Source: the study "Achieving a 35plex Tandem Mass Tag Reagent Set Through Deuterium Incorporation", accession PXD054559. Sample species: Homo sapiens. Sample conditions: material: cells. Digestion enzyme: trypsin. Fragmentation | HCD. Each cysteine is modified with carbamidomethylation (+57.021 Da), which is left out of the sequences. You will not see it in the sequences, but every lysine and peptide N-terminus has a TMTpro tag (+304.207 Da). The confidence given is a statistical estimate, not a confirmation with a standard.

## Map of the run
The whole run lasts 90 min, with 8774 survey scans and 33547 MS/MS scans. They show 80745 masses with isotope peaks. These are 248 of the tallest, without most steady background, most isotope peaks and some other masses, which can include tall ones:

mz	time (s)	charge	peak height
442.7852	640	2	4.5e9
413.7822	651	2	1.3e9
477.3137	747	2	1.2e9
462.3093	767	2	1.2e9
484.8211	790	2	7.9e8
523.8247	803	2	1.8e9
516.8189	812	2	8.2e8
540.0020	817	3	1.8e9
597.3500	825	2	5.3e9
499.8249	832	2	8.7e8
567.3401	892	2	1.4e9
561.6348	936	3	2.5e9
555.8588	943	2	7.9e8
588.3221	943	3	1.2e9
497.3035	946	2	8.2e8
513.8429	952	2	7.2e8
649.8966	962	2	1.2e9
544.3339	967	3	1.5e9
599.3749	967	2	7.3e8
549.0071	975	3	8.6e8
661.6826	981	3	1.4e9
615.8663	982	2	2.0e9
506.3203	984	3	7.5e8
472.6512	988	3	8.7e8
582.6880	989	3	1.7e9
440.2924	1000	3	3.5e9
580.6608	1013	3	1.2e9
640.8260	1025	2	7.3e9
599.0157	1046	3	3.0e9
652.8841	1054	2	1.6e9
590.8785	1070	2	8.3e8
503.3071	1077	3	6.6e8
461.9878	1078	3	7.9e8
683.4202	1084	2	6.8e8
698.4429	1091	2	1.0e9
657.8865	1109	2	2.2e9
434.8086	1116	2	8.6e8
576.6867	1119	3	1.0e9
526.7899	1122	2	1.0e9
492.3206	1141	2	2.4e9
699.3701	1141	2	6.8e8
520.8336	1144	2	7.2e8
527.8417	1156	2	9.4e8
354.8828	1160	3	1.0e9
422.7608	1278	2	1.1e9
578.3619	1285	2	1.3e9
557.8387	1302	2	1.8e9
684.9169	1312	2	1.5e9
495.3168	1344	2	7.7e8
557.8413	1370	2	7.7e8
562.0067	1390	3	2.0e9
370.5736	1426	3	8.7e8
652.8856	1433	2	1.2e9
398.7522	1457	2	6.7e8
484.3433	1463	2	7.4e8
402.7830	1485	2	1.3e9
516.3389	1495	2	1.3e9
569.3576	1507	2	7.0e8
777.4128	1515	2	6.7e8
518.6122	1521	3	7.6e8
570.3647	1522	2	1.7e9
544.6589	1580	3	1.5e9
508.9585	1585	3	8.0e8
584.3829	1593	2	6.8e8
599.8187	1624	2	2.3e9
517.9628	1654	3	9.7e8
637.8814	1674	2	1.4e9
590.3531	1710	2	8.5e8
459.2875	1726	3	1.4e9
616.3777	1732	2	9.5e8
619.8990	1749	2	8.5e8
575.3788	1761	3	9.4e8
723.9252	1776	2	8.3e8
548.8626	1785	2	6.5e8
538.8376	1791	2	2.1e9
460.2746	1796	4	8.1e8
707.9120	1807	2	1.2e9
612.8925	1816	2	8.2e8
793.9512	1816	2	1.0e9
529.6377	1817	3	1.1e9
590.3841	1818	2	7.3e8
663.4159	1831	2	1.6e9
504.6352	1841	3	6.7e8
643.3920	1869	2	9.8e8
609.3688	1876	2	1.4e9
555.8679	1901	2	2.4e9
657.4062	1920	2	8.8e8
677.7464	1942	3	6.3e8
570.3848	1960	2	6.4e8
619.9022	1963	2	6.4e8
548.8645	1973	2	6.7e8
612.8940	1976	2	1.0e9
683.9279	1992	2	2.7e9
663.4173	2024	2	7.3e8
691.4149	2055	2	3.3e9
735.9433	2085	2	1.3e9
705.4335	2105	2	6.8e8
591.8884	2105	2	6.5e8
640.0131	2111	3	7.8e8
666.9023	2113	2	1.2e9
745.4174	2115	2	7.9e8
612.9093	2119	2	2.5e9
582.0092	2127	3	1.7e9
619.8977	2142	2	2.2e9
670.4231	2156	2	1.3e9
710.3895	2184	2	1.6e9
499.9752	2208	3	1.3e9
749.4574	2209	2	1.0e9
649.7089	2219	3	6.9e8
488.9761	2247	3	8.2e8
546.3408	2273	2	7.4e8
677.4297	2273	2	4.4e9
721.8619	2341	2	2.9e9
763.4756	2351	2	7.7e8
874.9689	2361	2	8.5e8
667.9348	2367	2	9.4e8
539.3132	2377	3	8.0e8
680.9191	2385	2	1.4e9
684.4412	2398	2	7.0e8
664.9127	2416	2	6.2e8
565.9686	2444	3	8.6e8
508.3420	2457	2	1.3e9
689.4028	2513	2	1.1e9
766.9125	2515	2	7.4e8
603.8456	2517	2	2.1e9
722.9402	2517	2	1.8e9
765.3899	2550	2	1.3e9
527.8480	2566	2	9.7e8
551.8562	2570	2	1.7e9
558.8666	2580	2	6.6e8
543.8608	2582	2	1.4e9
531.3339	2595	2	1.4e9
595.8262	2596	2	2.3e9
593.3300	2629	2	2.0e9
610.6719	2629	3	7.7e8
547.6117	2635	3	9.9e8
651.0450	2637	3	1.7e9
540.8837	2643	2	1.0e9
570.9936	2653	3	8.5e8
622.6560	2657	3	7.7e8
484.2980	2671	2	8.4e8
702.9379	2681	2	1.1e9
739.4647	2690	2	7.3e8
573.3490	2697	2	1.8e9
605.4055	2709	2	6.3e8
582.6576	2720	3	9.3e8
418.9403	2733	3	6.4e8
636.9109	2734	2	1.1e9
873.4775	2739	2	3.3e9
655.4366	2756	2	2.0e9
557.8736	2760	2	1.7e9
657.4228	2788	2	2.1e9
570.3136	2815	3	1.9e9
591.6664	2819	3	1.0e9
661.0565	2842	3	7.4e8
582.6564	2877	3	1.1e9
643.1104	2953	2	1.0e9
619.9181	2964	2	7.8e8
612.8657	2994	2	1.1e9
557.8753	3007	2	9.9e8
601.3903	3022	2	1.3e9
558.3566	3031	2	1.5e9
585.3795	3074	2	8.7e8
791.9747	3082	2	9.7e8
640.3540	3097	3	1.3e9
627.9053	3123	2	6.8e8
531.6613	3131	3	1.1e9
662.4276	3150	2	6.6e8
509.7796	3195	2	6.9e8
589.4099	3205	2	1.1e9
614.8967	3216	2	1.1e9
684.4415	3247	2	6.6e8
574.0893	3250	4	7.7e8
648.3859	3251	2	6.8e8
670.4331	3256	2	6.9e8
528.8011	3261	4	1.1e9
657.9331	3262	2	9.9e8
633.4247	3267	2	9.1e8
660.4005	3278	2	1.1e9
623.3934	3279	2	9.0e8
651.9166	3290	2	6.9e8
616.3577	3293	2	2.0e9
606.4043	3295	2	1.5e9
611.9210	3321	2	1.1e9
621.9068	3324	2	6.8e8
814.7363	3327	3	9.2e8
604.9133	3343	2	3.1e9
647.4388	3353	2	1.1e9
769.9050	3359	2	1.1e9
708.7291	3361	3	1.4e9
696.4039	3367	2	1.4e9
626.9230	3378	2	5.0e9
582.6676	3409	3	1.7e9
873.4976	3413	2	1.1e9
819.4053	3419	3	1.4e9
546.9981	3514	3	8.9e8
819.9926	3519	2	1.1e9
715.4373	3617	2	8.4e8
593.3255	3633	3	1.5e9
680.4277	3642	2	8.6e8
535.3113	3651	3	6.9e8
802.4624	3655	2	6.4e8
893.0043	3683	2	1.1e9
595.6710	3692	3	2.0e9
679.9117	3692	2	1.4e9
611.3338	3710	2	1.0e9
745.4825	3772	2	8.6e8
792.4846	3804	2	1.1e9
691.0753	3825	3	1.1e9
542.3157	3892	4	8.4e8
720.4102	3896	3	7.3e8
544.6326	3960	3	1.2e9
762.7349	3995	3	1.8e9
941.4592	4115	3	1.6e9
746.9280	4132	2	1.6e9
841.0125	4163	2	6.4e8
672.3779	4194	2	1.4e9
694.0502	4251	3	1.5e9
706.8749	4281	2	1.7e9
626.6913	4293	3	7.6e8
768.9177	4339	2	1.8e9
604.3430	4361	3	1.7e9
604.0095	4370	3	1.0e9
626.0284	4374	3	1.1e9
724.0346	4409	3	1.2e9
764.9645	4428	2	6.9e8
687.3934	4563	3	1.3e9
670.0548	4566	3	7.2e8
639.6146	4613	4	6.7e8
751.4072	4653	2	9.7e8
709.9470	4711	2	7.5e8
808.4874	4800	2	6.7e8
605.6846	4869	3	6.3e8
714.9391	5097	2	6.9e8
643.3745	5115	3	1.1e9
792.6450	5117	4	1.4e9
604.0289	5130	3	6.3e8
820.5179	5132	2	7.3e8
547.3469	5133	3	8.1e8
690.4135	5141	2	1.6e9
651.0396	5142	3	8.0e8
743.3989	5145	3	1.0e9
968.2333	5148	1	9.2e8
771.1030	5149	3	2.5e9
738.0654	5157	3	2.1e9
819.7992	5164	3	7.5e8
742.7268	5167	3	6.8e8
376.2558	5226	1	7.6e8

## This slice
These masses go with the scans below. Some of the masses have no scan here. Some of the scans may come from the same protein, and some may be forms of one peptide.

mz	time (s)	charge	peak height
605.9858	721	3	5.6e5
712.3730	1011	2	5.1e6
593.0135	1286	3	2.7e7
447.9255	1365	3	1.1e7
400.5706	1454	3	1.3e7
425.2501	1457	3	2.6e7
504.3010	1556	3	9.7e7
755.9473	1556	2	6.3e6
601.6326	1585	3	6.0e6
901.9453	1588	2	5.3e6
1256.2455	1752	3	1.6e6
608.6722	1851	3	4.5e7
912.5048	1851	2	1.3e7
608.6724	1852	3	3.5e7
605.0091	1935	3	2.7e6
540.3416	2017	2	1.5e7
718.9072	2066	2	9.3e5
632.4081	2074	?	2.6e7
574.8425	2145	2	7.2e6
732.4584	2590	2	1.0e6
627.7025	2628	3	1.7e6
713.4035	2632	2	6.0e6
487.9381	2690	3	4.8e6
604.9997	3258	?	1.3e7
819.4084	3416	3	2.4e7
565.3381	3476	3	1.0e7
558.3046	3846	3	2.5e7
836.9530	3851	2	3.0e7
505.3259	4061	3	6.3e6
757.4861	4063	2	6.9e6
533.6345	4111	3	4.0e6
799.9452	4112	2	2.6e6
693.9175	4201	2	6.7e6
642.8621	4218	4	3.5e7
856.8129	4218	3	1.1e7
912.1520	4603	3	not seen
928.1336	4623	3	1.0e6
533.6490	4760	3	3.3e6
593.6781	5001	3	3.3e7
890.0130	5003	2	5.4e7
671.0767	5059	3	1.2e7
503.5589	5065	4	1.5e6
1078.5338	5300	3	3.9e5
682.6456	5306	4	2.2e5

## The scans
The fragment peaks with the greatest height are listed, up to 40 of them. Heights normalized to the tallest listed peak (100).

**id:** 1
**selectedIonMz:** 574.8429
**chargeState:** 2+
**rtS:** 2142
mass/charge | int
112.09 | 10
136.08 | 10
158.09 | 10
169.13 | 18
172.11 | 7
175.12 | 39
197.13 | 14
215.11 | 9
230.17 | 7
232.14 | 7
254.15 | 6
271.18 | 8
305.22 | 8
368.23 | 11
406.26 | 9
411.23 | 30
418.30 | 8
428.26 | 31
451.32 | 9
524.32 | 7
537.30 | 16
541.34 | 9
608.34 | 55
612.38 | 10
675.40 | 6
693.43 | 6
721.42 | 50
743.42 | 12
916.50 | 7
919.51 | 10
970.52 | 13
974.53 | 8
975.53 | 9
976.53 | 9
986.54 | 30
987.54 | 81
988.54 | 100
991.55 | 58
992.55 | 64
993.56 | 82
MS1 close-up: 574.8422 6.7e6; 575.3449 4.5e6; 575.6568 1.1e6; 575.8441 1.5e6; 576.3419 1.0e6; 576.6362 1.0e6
First choice: TMALPVGR (near certain)
Fragment matches:
y1 +R	175.12
y2 +G	232.14
y4 +PV	428.26
y5 +L	541.34
y5++	271.18
y6 +A	612.38
y7 +M	743.42
b1 +T	406.26
b2 +M	537.30
b3 +A	608.34
b4 +L	721.42
y1-NH3	158.09
y2-NH3	215.11
y4-NH3	411.23
y5-NH3	524.32
a4	693.43
internal PVG	254.15
R-NH3 immonium	112.09
cleaved tag	305.22

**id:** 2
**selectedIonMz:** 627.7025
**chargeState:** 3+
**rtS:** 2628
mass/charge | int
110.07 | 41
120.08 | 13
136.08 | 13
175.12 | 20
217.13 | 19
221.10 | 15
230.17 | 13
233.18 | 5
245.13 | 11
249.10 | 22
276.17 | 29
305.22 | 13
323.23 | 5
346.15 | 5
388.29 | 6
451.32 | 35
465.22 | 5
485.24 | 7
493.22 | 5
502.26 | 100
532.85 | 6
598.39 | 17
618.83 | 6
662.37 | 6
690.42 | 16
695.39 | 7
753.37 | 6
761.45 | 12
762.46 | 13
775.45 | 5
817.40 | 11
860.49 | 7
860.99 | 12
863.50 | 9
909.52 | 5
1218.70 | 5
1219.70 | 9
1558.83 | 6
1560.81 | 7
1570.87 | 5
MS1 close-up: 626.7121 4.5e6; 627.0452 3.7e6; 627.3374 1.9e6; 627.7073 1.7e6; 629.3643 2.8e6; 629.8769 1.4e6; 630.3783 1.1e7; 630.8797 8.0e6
First choice: KLVDSLDPETR (very likely)
Fragment matches:
y1 +R	175.12
y2 +T	276.17
y4 +PE	502.26
y7 +SLD	817.40
b4++	532.85
b7++ +SLD	690.42
y4-NH3	485.24
cleaved tag	305.22

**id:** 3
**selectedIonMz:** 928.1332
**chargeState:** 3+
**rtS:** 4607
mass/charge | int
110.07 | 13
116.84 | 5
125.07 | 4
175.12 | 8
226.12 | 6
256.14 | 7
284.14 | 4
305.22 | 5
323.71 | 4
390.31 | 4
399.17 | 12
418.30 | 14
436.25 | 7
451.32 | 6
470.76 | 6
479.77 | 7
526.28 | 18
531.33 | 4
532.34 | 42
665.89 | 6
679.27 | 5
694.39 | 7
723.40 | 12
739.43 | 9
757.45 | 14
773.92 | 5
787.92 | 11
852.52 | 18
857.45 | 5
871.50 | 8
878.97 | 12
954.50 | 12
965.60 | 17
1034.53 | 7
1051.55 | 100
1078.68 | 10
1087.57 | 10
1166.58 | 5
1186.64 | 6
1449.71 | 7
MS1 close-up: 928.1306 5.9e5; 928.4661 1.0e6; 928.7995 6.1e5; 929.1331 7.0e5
First choice: LNPQNSEVM[+15.9949]PWDPPYYSGVIR (near certain)
Fragment matches:
y1 +R	175.12
y5	531.33
y6 +Y	694.39
y7 +Y	857.45
y8 +P	954.50
y9 +P	1051.55
y9++	526.28
y10 +D	1166.58
y12 +PW	1449.71
b1 +L	418.30
b2 +N	532.34
b4 +PQ	757.45
b5 +N	871.50
b7 +SE	1087.57
b8 +V	1186.64
y9-NH3	1034.53
a1	390.31
internal PQ	226.12
internal PW-CO	256.14
internal PW	284.14
internal PWD	399.17
cleaved tag	305.22

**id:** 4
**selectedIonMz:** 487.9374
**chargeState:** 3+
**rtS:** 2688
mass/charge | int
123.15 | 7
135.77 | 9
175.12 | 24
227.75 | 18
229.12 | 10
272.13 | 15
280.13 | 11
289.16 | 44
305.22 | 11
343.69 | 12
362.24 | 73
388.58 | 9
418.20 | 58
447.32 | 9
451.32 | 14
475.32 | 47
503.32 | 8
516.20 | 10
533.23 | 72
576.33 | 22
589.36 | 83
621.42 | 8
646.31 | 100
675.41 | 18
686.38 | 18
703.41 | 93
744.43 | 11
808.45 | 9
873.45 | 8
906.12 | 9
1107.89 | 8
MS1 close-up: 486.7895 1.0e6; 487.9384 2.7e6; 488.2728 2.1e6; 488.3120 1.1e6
First choice: GLNNLLDENR (near certain)
Fragment matches:
y1 +R	175.12
y2 +N	289.16
y3 +E	418.20
y4 +D	533.23
y5 +L	646.31
b1 +G	362.24
b2 +L	475.32
b3 +N	589.36
b4 +N	703.41
y2-NH3	272.13
y4-NH3	516.20
b4-NH3	686.38
a2	447.32
a4	675.41
internal LD	229.12
cleaved tag	305.22

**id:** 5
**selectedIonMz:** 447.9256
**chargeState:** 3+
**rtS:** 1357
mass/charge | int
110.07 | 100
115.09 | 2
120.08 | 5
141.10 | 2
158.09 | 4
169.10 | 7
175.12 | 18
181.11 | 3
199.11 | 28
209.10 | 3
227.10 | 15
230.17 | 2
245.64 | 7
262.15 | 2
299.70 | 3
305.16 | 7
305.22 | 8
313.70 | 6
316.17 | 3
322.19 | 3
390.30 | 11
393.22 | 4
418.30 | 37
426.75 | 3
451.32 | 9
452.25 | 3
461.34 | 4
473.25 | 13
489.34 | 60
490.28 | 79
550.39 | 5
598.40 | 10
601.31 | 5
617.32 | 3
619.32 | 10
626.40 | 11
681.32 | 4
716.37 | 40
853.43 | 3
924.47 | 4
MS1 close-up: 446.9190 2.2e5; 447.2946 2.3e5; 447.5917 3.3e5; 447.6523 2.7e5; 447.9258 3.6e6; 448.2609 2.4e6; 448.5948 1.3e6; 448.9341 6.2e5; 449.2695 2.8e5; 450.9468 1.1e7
First choice: IAHPEPAFR (near certain)
Fragment matches:
y1 +R	175.12
y2 +F	322.19
y3 +A	393.22
y4 +P	490.28
y4++	245.64
y5 +E	619.32
y6 +P	716.37
y7 +H	853.43
y8 +A	924.47
b1 +I	418.30
b2 +A	489.34
b3 +H	626.40
b3++	313.70
b5++ +PE	426.75
y1-NH3	158.09
y2-NH3	305.16
y4-NH3	473.25
y5-H2O	601.31
a1	390.30
a2	461.34
a3	598.40
internal PA-CO	141.10
internal PA	169.10
internal AH-CO	181.11
internal PE-CO	199.11
internal AH	209.10
internal PE	227.10
internal PAF	316.17
H immonium	110.07
F immonium	120.08
cleaved tag	305.22

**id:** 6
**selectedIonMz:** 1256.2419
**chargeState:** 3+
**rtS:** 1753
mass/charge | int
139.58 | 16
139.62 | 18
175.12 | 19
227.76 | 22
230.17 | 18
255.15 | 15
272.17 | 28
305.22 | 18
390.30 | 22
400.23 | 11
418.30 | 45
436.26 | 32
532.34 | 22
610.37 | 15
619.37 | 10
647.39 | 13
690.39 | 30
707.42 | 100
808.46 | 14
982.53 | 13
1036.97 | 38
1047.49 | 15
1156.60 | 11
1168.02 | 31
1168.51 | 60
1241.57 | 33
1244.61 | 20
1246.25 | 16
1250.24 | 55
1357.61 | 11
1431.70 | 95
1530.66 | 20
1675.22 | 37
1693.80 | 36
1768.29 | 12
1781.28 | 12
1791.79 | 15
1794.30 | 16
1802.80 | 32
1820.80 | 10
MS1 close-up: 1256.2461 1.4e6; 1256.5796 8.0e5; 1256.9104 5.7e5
First choice: LNSSSSSSSNSSNEREDFDSTSSSSSTPPLQPR via the M+1 peak (likely); LNSSSSSSSN[+0.9840]SSNEREDFDSTSSSSSTPPLQPR (long shot); LNSSSSSSSNSSN[+0.9840]EREDFDSTSSSSSTPPLQPR (long shot)
Fragment matches under the best match:
y1 +R	175.12
y2 +P	272.17
y3 +Q	400.23
y5 +PL	610.37
y6 +P	707.42
y7 +T	808.46
y9 +SS	982.53
y11 +SS	1156.60
y14 +STS	1431.70
y16 +FD	1693.80
y19++ +RED	1047.49
y29++	1530.66
b1 +L	418.30
b2 +N	532.34
b3 +S	619.37
b17++	1036.97
b19++ +FD	1168.02
y2-NH3	255.15
y6-NH3	690.39
y17-NH3	1791.79
b30-NH3++	1675.22
a1	390.30
prec-NH3+++	1250.24
internal PPLQ	436.26
cleaved tag	305.22
b19++ 13C	1168.51

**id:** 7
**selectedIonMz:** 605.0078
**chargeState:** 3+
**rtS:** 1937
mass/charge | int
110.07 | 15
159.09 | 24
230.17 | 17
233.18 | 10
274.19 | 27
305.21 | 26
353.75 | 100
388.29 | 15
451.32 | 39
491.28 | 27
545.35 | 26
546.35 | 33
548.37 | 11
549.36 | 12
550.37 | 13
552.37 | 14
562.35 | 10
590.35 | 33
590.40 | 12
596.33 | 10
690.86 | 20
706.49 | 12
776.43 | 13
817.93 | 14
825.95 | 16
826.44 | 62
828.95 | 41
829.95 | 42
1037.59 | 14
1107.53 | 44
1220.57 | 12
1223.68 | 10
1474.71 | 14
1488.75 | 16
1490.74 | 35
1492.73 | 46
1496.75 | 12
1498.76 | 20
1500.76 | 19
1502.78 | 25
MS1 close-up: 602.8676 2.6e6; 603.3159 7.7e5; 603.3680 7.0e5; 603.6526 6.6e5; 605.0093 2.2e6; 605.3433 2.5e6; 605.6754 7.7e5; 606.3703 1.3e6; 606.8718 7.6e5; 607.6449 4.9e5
First choice: GEVWSEDVRK (near certain)
Fragment matches:
y1 +K	451.32
y3 +VR	706.49
y3++	353.75
y6 +SED	1037.59
y7 +W	1223.68
b2 +GE	491.28
b3 +V	590.35
b4 +W	776.43
b7 +SED	1107.53
y2-NH3	590.40
a3	562.35
W immonium	159.09
cleaved tag	305.21

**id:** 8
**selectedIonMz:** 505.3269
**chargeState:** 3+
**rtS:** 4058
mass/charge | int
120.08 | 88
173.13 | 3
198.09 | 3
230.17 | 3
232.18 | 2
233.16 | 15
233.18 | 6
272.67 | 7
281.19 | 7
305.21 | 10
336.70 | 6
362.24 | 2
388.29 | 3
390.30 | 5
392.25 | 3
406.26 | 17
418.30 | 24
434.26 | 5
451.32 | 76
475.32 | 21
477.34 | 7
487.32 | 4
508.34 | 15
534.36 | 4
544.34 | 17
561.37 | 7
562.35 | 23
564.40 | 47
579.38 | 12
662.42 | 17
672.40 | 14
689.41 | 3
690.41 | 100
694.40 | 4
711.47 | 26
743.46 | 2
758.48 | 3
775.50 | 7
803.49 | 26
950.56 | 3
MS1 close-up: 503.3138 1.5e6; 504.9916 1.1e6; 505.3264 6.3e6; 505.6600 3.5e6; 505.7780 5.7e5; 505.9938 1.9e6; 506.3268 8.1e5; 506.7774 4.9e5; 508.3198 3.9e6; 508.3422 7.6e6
First choice: LGSQIFIK (near certain)
Fragment matches:
y1 +K	451.32
y2 +I	564.40
y3 +F	711.47
b1 +L	418.30
b2 +G	475.32
b3 +S	562.35
b4 +Q	690.41
b5 +I	803.49
b6 +F	950.56
b3-H2O	544.34
b4-H2O	672.40
a1	390.30
a3	534.36
a4	662.42
a5	775.50
F immonium	120.08
cleaved tag	305.21

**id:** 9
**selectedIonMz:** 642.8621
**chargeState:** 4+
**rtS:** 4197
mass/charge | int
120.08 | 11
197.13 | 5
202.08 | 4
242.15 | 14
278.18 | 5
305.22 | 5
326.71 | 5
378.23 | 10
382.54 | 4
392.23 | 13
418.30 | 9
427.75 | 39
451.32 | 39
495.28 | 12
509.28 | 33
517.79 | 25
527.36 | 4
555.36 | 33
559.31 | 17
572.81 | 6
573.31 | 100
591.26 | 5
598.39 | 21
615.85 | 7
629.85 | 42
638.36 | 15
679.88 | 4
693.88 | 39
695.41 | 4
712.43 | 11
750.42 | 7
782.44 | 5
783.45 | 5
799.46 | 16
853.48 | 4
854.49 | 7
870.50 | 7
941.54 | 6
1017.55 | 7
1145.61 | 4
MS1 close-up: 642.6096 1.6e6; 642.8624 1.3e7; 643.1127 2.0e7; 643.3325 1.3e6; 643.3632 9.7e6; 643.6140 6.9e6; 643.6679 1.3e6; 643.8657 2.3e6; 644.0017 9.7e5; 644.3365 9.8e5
First choice: IHPMAYQLQLQAASNFK (near certain)
Fragment matches:
y1 +K	451.32
y2 +F	598.39
y3 +N	712.43
y4 +S	799.46
y5 +A	870.50
y6 +A	941.54
b1 +I	418.30
b2 +H	555.36
b2++	278.18
b3++ +P	326.71
b4 +M	783.45
b4++	392.23
b5 +A	854.49
b5++	427.75
b6 +Y	1017.55
b6++	509.28
b7 +Q	1145.61
b7++	573.31
b8++ +L	629.85
b9++ +Q	693.88
b10++ +L	750.42
y3-NH3	695.41
y4-NH3	782.44
y5-NH3	853.48
a2	527.36
prec-H2O++++	638.36
internal SN	202.08
internal QL	242.15
internal PMAYQ	591.26
F immonium	120.08
cleaved tag	305.22

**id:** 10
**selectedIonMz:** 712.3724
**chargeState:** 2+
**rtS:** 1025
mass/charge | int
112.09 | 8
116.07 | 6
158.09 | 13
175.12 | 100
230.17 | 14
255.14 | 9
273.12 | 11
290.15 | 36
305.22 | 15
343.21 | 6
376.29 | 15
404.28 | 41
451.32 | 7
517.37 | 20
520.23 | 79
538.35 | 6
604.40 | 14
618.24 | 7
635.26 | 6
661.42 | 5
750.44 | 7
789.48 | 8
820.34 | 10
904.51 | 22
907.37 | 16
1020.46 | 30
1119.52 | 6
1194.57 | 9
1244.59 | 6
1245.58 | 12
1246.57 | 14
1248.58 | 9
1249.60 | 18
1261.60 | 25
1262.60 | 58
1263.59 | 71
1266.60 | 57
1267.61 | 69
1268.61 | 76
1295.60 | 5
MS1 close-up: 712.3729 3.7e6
First choice: VLSGQDTEDR (near certain)
Fragment matches:
y1 +R	175.12
y2 +D	290.15
y4 +TE	520.23
y5 +D	635.26
y7 +GQ	820.34
y8 +S	907.37
y9 +L	1020.46
b1 +V	404.28
b2 +L	517.37
b3 +S	604.40
b4 +G	661.42
b5 +Q	789.48
b6 +D	904.51
y1-NH3	158.09
y2-NH3	273.12
y5-NH3	618.24
a1	376.29
R-NH3 immonium	112.09
cleaved tag	305.22

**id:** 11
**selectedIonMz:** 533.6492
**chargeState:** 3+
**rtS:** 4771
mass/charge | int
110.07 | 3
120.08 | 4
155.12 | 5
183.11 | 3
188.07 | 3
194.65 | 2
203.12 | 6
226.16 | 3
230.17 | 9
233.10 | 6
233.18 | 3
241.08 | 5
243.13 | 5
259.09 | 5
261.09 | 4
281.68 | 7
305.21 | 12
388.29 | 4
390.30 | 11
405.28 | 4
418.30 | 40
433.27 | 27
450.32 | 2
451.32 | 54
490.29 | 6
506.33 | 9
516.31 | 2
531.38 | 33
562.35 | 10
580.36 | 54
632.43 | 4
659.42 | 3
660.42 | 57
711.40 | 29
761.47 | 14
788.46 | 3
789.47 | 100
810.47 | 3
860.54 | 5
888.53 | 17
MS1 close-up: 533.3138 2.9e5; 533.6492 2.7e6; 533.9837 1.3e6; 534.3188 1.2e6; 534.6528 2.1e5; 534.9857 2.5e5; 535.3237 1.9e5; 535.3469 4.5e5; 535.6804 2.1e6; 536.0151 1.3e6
First choice: ILEEVMEK (near certain)
Fragment matches:
y1 +K	451.32
y1++	226.16
y2 +E	580.36
y3 +M	711.40
y4 +V	810.47
b1 +I	418.30
b2 +L	531.38
b3 +E	660.42
b4 +E	789.47
b5 +V	888.53
y2-H2O	562.35
y2-H2O++	281.68
a1	390.30
a3	632.43
a4	761.47
a5	860.54
internal ME-CO	233.10
internal EE-H2O	241.08
internal LE	243.13
internal EE	259.09
internal ME	261.09
cleaved tag	305.21

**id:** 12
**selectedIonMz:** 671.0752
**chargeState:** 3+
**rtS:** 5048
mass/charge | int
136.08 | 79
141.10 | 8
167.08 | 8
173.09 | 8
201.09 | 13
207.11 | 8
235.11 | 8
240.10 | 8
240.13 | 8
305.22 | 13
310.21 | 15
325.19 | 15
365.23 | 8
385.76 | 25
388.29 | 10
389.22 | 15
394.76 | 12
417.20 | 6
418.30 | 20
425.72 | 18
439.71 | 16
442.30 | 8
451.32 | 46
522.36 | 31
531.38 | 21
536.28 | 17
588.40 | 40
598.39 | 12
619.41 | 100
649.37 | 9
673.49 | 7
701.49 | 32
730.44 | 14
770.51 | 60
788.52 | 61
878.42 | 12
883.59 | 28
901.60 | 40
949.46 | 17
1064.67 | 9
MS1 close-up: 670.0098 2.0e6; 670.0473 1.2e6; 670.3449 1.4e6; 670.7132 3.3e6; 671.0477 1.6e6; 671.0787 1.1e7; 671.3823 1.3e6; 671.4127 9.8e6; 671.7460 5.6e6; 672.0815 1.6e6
First choice: LLGISLYAEQPAK (near certain)
Fragment matches:
y1 +K	451.32
y2 +A	522.36
y3 +P	619.41
y3++	310.21
b1 +L	418.30
b2 +L	531.38
b3 +G	588.40
b4 +I	701.49
b5 +S	788.52
b6 +L	901.60
b7 +Y	1064.67
y4-NH3	730.44
b5-H2O	770.51
b6-H2O	883.59
a4	673.49
internal AE-CO	173.09
internal AE	201.09
internal YA-CO	207.11
internal YA	235.11
Y immonium	136.08
cleaved tag	305.22

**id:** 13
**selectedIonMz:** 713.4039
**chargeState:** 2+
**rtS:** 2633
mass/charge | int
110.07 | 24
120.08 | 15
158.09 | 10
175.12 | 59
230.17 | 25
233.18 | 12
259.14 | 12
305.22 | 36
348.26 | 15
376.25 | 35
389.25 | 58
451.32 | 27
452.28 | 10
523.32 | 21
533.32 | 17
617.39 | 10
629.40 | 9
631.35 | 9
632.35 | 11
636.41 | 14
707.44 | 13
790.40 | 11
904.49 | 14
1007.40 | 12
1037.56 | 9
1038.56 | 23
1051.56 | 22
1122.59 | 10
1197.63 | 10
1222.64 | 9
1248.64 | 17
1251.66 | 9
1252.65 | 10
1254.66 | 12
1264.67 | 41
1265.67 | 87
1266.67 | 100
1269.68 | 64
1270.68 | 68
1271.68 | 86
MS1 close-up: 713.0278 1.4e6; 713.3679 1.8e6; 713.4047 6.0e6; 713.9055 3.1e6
First choice: AFLATGGDITR (near certain)
Fragment matches:
y1 +R	175.12
y3 +IT	389.25
y8	790.40
b1 +A	376.25
b2 +F	523.32
b3 +L	636.41
b4 +A	707.44
b8	1037.56
y1-NH3	158.09
y2-NH3	259.14
a1	348.26
F immonium	120.08
cleaved tag	305.22

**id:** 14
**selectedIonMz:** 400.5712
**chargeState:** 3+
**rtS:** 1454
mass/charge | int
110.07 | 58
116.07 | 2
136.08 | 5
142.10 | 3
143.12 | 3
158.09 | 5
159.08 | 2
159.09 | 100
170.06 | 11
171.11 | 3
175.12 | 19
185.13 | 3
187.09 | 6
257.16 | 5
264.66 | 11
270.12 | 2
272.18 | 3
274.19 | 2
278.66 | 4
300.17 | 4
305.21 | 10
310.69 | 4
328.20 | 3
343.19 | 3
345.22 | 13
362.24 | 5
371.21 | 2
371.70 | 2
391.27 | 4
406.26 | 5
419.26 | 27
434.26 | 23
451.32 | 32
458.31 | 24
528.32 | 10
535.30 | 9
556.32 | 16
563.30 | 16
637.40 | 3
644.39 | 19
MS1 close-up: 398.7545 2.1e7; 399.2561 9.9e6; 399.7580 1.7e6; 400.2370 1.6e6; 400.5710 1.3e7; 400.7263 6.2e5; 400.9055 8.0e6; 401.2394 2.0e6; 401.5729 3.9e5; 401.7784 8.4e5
First choice: GGHWLAVR (near certain)
Fragment matches:
y1 +R	175.12
y2 +V	274.19
y3 +A	345.22
y4 +L	458.31
y5 +W	644.39
b1 +G	362.24
b2 +G	419.26
b3 +H	556.32
b3++	278.66
b4++ +W	371.70
y1-NH3	158.09
y2-NH3	257.16
y3-NH3	328.20
a2	391.27
a3	528.32
internal AV-CO	143.12
internal AV	171.11
internal LA	185.13
internal WL-CO	272.18
internal WL	300.17
internal WLA	371.21
H immonium	110.07
W immonium	159.09
cleaved tag	305.21

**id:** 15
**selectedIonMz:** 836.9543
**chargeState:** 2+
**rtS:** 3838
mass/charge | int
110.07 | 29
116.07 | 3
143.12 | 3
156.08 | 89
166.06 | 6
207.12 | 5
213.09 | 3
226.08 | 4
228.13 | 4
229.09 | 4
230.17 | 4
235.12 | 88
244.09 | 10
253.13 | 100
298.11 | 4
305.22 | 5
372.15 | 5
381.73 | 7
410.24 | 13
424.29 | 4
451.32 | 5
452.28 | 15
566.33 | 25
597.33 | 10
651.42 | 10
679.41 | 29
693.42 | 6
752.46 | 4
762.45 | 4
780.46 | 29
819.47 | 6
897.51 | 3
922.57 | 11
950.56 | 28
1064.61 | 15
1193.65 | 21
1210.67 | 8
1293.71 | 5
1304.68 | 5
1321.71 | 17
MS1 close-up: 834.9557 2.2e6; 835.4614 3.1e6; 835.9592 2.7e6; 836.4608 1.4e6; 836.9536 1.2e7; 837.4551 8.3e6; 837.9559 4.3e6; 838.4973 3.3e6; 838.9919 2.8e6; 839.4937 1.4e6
First choice: FNLTGLNEQVPH (near certain)
Fragment matches:
y1 +H	156.08
y2 +P	253.13
b1 +F	452.28
b2 +N	566.33
b3 +L	679.41
b4 +T	780.46
b6 +GL	950.56
b7 +N	1064.61
b8 +E	1193.65
b9 +Q	1321.71
y2-H2O	235.12
b4-H2O	762.45
b5-H2O	819.47
b9-NH3	1304.68
a1	424.29
a3	651.42
a4	752.46
a6	922.57
a9	1293.71
internal NE-H2O	226.08
internal NL	228.13
internal NE	244.09
internal NEQ	372.15
H immonium	110.07
cleaved tag	305.22

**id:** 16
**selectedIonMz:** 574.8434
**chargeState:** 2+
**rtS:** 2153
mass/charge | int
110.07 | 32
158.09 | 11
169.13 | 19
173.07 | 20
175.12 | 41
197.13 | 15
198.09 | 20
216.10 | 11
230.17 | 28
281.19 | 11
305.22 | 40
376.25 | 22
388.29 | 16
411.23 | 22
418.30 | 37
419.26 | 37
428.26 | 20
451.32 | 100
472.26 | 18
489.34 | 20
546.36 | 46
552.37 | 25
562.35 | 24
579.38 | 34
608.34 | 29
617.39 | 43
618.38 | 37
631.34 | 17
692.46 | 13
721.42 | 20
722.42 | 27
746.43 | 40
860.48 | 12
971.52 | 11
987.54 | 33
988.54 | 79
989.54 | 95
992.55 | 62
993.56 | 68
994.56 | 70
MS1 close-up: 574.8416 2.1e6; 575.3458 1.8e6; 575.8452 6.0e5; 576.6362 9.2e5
Same precursor as scan 1 and at about the same time. Recurring here: that scan's b3, b4, y1 and y4.
First choice: TMALPVGR (very likely)
Fragment matches:
y1 +R	175.12
y4 +PVG	428.26
b3 +TMA	608.34
b4 +L	721.42
y1-NH3	158.09
y4-NH3	411.23
cleaved tag	305.22

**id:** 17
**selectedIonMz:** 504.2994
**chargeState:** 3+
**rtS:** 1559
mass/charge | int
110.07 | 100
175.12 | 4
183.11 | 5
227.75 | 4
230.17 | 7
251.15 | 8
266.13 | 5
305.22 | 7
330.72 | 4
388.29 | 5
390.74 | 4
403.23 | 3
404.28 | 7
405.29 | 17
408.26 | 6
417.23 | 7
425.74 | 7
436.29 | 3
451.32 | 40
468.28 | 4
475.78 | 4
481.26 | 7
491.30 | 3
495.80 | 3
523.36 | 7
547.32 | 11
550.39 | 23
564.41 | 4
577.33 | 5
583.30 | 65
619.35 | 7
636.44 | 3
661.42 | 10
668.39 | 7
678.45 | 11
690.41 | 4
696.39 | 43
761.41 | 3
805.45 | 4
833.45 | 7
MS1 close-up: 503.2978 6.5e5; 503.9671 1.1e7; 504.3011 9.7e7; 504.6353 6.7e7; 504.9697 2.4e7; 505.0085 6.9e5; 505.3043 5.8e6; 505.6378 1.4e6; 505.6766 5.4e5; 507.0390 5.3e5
First choice: YDLHQVK (near certain)
Fragment matches:
y1 +K	451.32
y2 +V	550.39
y3 +Q	678.45
y4++ +H	408.26
b1 +Y	468.28
b2 +D	583.30
b3 +L	696.39
b4 +H	833.45
b4++	417.23
b5++ +Q	481.26
y3-NH3	661.42
a3	668.39
a4	805.45
internal LH	251.15
internal HQ	266.13
H immonium	110.07
cleaved tag	305.22

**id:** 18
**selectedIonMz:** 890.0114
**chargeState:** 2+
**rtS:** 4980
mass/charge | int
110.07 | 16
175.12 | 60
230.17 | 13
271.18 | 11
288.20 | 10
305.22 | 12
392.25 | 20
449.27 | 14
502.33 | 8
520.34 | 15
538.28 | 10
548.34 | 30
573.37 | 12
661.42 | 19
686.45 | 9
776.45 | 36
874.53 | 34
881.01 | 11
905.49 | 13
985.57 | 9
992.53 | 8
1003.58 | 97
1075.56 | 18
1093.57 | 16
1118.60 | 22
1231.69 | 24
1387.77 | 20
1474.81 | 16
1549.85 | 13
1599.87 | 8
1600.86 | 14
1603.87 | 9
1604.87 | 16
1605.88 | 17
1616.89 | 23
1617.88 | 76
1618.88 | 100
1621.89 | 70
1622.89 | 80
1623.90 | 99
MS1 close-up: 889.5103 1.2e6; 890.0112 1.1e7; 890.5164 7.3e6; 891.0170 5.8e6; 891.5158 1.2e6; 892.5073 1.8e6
First choice: SGVLDESTIATILR (near certain)
Fragment matches:
y1 +R	175.12
y2 +L	288.20
y4 +TI	502.33
y5 +A	573.37
y6 +I	686.45
y8 +ST	874.53
y9 +E	1003.58
y10 +D	1118.60
y11 +L	1231.69
y13 +GV	1387.77
b1 +S	392.25
b2 +G	449.27
b3 +V	548.34
b4 +L	661.42
b5 +D	776.45
b6 +E	905.49
b7 +S	992.53
b8 +T	1093.57
y2-NH3	271.18
y9-H2O	985.57
b8-H2O	1075.56
a3	520.34
prec-H2O++	881.01
cleaved tag	305.22

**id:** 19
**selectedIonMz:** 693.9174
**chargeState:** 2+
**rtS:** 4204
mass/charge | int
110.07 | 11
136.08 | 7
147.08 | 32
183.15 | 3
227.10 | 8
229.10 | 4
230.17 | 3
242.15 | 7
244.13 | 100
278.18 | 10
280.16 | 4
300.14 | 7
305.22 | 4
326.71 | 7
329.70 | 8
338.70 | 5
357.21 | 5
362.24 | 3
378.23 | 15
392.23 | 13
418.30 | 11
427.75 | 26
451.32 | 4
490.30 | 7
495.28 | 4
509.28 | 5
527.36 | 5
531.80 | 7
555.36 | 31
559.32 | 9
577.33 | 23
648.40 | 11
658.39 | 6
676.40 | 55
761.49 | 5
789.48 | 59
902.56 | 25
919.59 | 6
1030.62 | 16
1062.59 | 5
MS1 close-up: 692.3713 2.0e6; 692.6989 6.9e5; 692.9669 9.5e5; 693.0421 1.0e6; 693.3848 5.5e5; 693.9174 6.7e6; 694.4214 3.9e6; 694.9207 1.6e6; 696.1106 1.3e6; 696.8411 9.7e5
First choice: GQSVLLQLPQ (near certain)
Fragment matches:
y1 +Q	147.08
y2 +P	244.13
y3 +L	357.21
b1 +G	362.24
b2 +Q	490.30
b3 +S	577.33
b4 +V	676.40
b5 +L	789.48
b6 +L	902.56
b7 +Q	1030.62
y2-NH3	227.10
b3-H2O	559.32
b4-H2O	658.39
a4	648.40
a5	761.49
internal LQ	242.15
cleaved tag	305.22

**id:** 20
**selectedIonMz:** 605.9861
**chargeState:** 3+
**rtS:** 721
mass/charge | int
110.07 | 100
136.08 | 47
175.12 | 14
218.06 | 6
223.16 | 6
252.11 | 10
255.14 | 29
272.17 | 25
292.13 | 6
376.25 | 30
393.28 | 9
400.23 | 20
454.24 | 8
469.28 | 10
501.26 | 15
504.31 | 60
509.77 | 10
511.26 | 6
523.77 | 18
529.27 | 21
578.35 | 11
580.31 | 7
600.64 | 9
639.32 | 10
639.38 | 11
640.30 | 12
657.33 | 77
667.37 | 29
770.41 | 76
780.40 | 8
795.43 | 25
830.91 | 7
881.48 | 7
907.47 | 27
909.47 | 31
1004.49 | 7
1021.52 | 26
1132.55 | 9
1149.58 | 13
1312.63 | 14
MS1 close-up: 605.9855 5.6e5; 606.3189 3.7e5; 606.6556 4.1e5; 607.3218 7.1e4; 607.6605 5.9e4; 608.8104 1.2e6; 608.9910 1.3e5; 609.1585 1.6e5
First choice: AQYQNHLQEQPR (near certain)
Fragment matches:
y1 +R	175.12
y2 +P	272.17
y3 +Q	400.23
y4 +E	529.27
y5 +Q	657.33
y6 +L	770.41
y7 +H	907.47
y7++	454.24
y8 +N	1021.52
y8++	511.26
y9 +Q	1149.58
y10 +Y	1312.63
b1 +A	376.25
b2 +Q	504.31
b3 +Y	667.37
b4 +Q	795.43
b5 +N	909.47
b6++ +H	523.77
b7++ +L	580.31
y2-NH3	255.14
y5-H2O	639.32
y5-NH3	640.30
y8-NH3	1004.49
y9-NH3	1132.55
a3	639.38
a5	881.48
internal NH	252.11
internal QY	292.13
H immonium	110.07
Y immonium	136.08

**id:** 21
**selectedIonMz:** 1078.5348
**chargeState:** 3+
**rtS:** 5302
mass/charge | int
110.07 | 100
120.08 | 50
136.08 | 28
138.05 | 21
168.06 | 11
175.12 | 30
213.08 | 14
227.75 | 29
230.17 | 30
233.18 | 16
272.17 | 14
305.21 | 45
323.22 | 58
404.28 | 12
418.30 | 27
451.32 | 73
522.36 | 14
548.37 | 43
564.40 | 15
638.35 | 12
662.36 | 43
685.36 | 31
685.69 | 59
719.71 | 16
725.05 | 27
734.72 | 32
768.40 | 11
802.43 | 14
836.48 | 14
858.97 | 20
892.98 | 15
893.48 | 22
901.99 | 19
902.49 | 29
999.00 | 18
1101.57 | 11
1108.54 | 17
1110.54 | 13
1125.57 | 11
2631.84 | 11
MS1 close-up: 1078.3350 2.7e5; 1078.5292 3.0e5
First choice: none found

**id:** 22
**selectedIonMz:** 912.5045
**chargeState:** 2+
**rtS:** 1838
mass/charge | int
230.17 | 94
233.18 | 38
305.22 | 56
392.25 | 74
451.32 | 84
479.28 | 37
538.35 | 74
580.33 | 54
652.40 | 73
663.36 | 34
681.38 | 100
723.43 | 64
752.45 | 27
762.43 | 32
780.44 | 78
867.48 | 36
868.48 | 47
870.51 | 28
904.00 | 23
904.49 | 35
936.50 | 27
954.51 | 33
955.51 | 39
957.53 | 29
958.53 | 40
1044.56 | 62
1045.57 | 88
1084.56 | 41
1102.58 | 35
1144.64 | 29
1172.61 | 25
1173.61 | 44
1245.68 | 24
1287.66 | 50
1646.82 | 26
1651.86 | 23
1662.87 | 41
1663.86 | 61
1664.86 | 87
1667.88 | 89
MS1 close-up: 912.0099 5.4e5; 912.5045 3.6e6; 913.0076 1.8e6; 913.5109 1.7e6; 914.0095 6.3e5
First choice: SSTTVSSFANSK (near certain)
Fragment matches:
y1 +K	451.32
y2 +S	538.35
y3 +N	652.40
y4 +A	723.43
y5 +F	870.51
y6 +S	957.53
y7 +S	1044.56
b1 +S	392.25
b2 +S	479.28
b3 +T	580.33
b4 +T	681.38
b5 +V	780.44
b6 +S	867.48
b7 +S	954.51
b9 +FA	1172.61
b4-H2O	663.36
b5-H2O	762.43
b7-H2O	936.50
a5	752.45
prec-NH3++	904.00
cleaved tag	305.22
b7 13C	955.51

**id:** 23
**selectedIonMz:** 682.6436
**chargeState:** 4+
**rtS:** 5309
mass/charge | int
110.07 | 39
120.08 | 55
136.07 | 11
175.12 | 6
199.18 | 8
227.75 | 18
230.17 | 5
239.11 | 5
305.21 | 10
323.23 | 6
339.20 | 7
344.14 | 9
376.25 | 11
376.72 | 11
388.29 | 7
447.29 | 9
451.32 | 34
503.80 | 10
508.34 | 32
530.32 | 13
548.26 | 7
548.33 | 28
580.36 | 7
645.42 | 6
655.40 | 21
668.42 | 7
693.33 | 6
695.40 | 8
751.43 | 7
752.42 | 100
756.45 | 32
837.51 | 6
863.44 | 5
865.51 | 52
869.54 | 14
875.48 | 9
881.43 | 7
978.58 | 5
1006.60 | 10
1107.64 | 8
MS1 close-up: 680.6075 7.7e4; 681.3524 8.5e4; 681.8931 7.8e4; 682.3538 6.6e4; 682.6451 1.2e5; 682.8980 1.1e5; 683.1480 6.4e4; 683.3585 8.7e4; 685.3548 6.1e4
First choice: AATFGLILDDVSLTHLTFGK (near certain)
Fragment matches:
y1 +K	451.32
y2 +G	508.34
y3 +F	655.40
y4 +T	756.45
y5 +L	869.54
y6 +H	1006.60
y6++	503.80
y7 +T	1107.64
y13++	875.48
b1 +A	376.25
b2 +A	447.29
b3 +T	548.33
b4 +F	695.40
b5 +G	752.42
b6 +L	865.51
b7 +I	978.58
b3-H2O	530.32
a6	837.51
internal TH	239.11
internal LDD	344.14
H immonium	110.07
F immonium	120.08
cleaved tag	305.21

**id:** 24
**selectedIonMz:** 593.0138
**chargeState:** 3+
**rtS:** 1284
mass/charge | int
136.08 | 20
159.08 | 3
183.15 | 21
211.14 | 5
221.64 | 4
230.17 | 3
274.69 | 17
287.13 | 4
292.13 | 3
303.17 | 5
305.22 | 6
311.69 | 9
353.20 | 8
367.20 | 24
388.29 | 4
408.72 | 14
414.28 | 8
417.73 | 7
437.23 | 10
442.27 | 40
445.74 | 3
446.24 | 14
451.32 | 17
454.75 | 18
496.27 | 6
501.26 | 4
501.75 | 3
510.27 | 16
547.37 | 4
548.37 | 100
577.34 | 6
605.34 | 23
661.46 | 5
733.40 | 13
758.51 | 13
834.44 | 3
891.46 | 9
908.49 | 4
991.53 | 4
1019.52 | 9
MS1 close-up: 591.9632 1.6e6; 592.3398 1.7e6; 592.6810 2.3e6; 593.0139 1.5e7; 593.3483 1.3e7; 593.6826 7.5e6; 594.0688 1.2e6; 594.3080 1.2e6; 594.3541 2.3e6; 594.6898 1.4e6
First choice: HYQTGQPLPK (near certain)
Fragment matches:
y1 +K	451.32
y2 +P	548.37
y2++	274.69
y3 +L	661.46
y4 +P	758.51
b1 +H	442.27
b1++	221.64
b2 +Y	605.34
b2++	303.17
b3 +Q	733.40
b3++	367.20
b4 +T	834.44
b4++	417.73
b5 +G	891.46
b5++	446.24
b6 +Q	1019.52
b6++	510.27
b4-H2O++	408.72
b5-H2O++	437.23
b6-H2O++	501.26
b6-NH3++	501.75
a1	414.28
a2	577.34
a6	991.53
internal TG	159.08
internal PL-CO	183.15
internal PL	211.14
internal QTG	287.13
internal YQ	292.13
Y immonium	136.08
cleaved tag	305.22

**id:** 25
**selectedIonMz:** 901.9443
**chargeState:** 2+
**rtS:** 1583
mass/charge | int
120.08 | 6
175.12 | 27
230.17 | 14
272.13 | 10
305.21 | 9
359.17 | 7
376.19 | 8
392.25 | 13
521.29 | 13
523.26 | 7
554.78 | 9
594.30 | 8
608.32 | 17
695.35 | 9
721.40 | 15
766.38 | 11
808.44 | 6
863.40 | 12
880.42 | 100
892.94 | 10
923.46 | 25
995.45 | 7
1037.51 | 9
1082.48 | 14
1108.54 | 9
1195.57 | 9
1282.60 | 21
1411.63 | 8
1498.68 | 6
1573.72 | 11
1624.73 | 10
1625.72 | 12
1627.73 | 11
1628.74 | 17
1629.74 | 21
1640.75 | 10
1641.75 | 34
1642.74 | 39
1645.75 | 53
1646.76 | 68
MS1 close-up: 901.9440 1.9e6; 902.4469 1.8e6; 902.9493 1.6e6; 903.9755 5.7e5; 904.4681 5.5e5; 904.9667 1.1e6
First choice: SESLSDNATAFSNR (near certain)
Fragment matches:
y1 +R	175.12
y3 +SN	376.19
y4 +F	523.26
y5 +A	594.30
y6 +T	695.35
y7 +A	766.38
y8 +N	880.42
y9 +D	995.45
y10 +S	1082.48
y11 +L	1195.57
y12 +S	1282.60
y13 +E	1411.63
b1 +S	392.25
b2 +E	521.29
b3 +S	608.32
b4 +L	721.40
b5 +S	808.44
b6 +D	923.46
b7 +N	1037.51
b8 +A	1108.54
y2-NH3	272.13
y3-NH3	359.17
y8-NH3	863.40
prec-H2O++	892.94
F immonium	120.08
cleaved tag	305.21

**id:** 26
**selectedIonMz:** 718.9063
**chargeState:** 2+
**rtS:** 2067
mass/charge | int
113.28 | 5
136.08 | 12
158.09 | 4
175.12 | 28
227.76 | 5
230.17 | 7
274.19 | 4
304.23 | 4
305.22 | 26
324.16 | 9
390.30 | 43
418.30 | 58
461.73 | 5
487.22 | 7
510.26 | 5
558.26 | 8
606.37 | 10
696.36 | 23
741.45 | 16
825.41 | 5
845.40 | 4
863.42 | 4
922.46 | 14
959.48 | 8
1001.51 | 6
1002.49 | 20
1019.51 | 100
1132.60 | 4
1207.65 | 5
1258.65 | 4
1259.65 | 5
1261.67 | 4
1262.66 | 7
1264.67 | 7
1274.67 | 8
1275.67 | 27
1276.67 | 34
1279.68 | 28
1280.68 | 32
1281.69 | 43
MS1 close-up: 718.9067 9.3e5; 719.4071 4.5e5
First choice: LPPEYASTVR (near certain)
Fragment matches:
y1 +R	175.12
y2 +V	274.19
y6	696.36
y7 +E	825.41
y8 +P	922.46
y8++	461.73
y9 +P	1019.51
y9++	510.26
b1 +L	418.30
b4 +PPE	741.45
y1-NH3	158.09
y9-H2O	1001.51
y9-NH3	1002.49
a1	390.30
internal PPE	324.16
internal PPEY	487.22
internal PPEYA	558.26
Y immonium	136.08
cleaved tag	305.22

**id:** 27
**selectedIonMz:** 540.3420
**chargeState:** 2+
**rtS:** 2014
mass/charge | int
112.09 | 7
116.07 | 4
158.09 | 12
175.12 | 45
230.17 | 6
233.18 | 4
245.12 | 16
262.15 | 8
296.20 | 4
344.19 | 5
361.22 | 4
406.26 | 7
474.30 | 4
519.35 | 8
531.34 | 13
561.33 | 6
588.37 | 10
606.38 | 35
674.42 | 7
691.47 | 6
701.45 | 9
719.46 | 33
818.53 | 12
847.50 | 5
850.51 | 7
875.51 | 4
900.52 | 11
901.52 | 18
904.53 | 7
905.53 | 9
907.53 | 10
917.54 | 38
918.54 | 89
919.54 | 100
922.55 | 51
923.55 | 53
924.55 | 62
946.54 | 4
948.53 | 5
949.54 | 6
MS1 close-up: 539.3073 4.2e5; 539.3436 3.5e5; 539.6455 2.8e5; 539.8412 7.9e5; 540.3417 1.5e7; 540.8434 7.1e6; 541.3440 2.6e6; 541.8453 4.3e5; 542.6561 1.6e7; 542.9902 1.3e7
First choice: TLSLVSR (near certain)
Fragment matches:
y1 +R	175.12
y2 +S	262.15
y3 +V	361.22
y4 +L	474.30
y5 +S	561.33
y6 +L	674.42
b1 +T	406.26
b2 +L	519.35
b3 +S	606.38
b4 +L	719.46
b5 +V	818.53
y1-NH3	158.09
y2-NH3	245.12
y3-NH3	344.19
b3-H2O	588.37
b4-H2O	701.45
a4	691.47
prec-H2O++	531.34
R-NH3 immonium	112.09

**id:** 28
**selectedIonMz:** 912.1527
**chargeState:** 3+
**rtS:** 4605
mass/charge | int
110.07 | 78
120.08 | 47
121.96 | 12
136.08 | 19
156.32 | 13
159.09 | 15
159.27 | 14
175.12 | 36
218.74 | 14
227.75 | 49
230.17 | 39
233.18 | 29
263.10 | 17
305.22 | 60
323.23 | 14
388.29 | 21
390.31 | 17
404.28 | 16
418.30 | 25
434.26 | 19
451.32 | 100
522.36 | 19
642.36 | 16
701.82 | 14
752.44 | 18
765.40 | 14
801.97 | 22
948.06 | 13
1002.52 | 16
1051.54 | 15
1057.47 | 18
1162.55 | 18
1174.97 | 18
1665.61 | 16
First choice: unknown

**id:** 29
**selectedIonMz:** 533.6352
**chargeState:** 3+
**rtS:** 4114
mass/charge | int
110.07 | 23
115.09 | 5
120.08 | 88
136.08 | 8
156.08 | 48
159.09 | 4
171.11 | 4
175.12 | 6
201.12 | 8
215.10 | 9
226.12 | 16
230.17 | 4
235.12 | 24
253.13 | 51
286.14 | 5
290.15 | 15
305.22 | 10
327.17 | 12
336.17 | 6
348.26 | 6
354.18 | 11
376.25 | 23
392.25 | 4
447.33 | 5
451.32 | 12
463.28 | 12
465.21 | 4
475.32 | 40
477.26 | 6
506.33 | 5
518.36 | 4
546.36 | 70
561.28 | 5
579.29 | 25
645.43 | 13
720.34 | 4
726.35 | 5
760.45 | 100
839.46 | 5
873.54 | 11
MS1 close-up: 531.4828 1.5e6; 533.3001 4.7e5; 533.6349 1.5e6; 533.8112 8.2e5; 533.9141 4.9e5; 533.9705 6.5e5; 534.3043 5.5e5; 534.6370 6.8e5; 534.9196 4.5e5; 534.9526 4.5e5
First choice: AVAVDLFPQTPH (near certain)
Fragment matches:
y1 +H	156.08
y2 +P	253.13
y3 +T	354.18
y5 +PQ	579.29
y5++	290.15
y6 +F	726.35
b1 +A	376.25
b2 +V	475.32
b3 +A	546.36
b4 +V	645.43
b5 +D	760.45
b6 +L	873.54
y2-H2O	235.12
y3-H2O	336.17
y4-NH3	465.21
y5-H2O	561.28
a1	348.26
a2	447.33
a3	518.36
internal VA	171.11
internal VD	215.10
internal PQ	226.12
internal AVD	286.14
internal PQT	327.17
H immonium	110.07
F immonium	120.08
cleaved tag	305.22

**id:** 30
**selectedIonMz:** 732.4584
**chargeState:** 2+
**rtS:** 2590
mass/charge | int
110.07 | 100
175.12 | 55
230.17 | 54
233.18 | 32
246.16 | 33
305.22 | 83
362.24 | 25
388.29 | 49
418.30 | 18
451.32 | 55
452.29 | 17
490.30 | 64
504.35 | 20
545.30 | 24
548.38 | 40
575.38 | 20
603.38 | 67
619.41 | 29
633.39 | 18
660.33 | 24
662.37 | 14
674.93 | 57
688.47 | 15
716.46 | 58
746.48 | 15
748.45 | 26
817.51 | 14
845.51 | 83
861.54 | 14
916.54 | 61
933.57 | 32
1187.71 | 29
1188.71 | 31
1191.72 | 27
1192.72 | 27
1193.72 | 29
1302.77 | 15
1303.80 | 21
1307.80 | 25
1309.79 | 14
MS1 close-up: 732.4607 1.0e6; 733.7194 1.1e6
First choice: GQLLEAKP (near certain)
Fragment matches:
y2 +KP	548.38
y3 +A	619.41
y4 +E	748.45
y5 +L	861.54
b1 +G	362.24
b2 +Q	490.30
b3 +L	603.38
b4 +L	716.46
b5 +E	845.51
b6 +A	916.54
b7++ +K	674.93
a3	575.38
a4	688.47
a5	817.51
internal EAK	633.39
internal LEAK	746.48
cleaved tag	305.22

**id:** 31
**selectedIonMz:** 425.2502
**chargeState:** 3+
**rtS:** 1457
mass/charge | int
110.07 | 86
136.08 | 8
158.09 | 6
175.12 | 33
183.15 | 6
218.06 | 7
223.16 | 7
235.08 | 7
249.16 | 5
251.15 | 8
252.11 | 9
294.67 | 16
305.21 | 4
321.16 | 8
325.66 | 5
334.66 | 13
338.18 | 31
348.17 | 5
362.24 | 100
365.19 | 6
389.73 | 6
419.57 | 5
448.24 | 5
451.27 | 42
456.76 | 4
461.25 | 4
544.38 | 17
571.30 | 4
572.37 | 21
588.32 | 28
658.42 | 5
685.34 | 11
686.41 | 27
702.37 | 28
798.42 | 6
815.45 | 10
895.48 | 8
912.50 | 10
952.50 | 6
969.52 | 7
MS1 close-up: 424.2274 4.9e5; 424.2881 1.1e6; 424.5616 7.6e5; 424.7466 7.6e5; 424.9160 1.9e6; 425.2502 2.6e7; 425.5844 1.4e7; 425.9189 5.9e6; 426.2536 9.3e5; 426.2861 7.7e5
First choice: GPLNHLYR (near certain)
Fragment matches:
y1 +R	175.12
y2 +Y	338.18
y3 +L	451.27
y4 +H	588.32
y4++	294.67
y5 +N	702.37
y6 +L	815.45
y7 +P	912.50
y7++	456.76
b1 +G	362.24
b3 +PL	572.37
b4 +N	686.41
y1-NH3	158.09
y2-NH3	321.16
y4-NH3	571.30
y5-NH3	685.34
y6-NH3	798.42
y7-NH3	895.48
y7-NH3++	448.24
a3	544.38
a4	658.42
prec-NH3+++	419.57
internal HL-CO	223.16
internal HL	251.15
internal NH	252.11
internal LNH	365.19
H immonium	110.07
Y immonium	136.08
cleaved tag	305.21

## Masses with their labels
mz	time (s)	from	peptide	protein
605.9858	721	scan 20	AQYQNHLQEQPR	MYBBP1A
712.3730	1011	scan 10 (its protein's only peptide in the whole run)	VLSGQDTEDR	SFT2D2 (rests on one peptide)
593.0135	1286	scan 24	HYQTGQPLPK	MIPEP
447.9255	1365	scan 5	IAHPEPAFR	MIPEP
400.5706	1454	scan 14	GGHWLAVR	TJP3
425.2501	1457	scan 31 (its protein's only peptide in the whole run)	GPLNHLYR	ZWILCH (rests on one peptide)
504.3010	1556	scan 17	YDLHQVK	MYBBP1A
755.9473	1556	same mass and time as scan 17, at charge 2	YDLHQVK	MYBBP1A
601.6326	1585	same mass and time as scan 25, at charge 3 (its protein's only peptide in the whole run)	SESLSDNATAFSNR	VAMP4 (rests on one peptide)
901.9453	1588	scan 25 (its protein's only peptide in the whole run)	SESLSDNATAFSNR	VAMP4 (rests on one peptide)
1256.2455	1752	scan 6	LNSSSSSSSNSSNEREDFDSTSSSSSTPPLQPR via the M+1 peak (modification uncertain)	CUL4B
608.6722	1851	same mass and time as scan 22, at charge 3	SSTTVSSFANSK	CUL4B
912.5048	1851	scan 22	SSTTVSSFANSK	CUL4B
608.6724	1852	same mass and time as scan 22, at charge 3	SSTTVSSFANSK	CUL4B
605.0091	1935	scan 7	GEVWSEDVRK	MIPEP
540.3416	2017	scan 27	TLSLVSR	CPSF1
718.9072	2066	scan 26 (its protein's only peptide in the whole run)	LPPEYASTVR	TAF7 (rests on one peptide)
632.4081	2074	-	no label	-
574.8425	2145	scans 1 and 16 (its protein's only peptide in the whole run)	TMALPVGR	ANAPC1 (rests on one peptide)
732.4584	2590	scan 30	GQLLEAKP	FTO
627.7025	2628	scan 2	KLVDSLDPETR	MIPEP
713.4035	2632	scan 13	AFLATGGDITR	OXSR1
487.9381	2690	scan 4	GLNNLLDENR	CUL4B
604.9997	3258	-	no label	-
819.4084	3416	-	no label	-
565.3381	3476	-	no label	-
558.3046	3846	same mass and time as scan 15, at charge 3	FNLTGLNEQVPH	CSNK2B
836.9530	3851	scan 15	FNLTGLNEQVPH	CSNK2B
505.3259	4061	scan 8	LGSQIFIK	TJP3
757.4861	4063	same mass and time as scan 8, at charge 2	LGSQIFIK	TJP3
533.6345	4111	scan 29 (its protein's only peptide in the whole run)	AVAVDLFPQTPH	TRMT2A (rests on one peptide)
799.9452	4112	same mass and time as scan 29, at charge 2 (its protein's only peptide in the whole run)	AVAVDLFPQTPH	TRMT2A (rests on one peptide)
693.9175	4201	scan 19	GQSVLLQLPQ	PHB1
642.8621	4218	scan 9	IHPMAYQLQLQAASNFK	CSNK2B
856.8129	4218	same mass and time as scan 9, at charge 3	IHPMAYQLQLQAASNFK	CSNK2B
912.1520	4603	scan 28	no label	-
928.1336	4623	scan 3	LNPQNSEVM[+15.9949]PWDPPYYSGVIR	MIPEP
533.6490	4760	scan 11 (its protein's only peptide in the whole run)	ILEEVMEK	LNPK (rests on one peptide)
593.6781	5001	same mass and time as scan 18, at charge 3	SGVLDESTIATILR	OXSR1
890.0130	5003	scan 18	SGVLDESTIATILR	OXSR1
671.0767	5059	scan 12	LLGISLYAEQPAK	MIPEP
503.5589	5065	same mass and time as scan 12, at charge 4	LLGISLYAEQPAK	MIPEP
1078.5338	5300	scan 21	no label	-
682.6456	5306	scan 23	AATFGLILDDVSLTHLTFGK	PHB1

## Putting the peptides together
- Scans 2, 3, 5, 7, 12 and 24: 6 peptides of Mitochondrial intermediate peptidase (MIPEP, Q99797). These scans cover residues 127-135, 170-180, 346-366, 397-419 and 546-555 of its 713 residues.
- Scans 4, 6 and 22: 3 peptides of Cullin-4B (CUL4B, Q13620). These scans cover residues 59-91, 179-190 and 460-469 of its 913 residues.
- Scans 8 and 14: 2 peptides of Tight junction protein ZO-3 (TJP3, O95049). These scans cover residues 210-217 and 519-526 of its 919 residues.
- Scans 9 and 15: 2 peptides of Casein kinase II subunit beta (CSNK2B, P67870). These scans cover residues 34-45 and 192-208 of its 215 residues.
- Scans 13 and 18: 2 peptides of Serine/threonine-protein kinase OSR1 (OXSR1, O95747). These scans cover residues 115-128 and 169-179 of its 527 residues.
- Scans 17 and 20: 2 peptides of Myb-binding protein 1A (MYBBP1A, Q9BQG0). These scans cover residues 119-125 and 167-178 of its 1328 residues.
- Scans 19 and 23: 2 peptides of Prohibitin 1 (PHB1, P35232). These scans cover residues 158-177 and 263-272 of its 272 residues.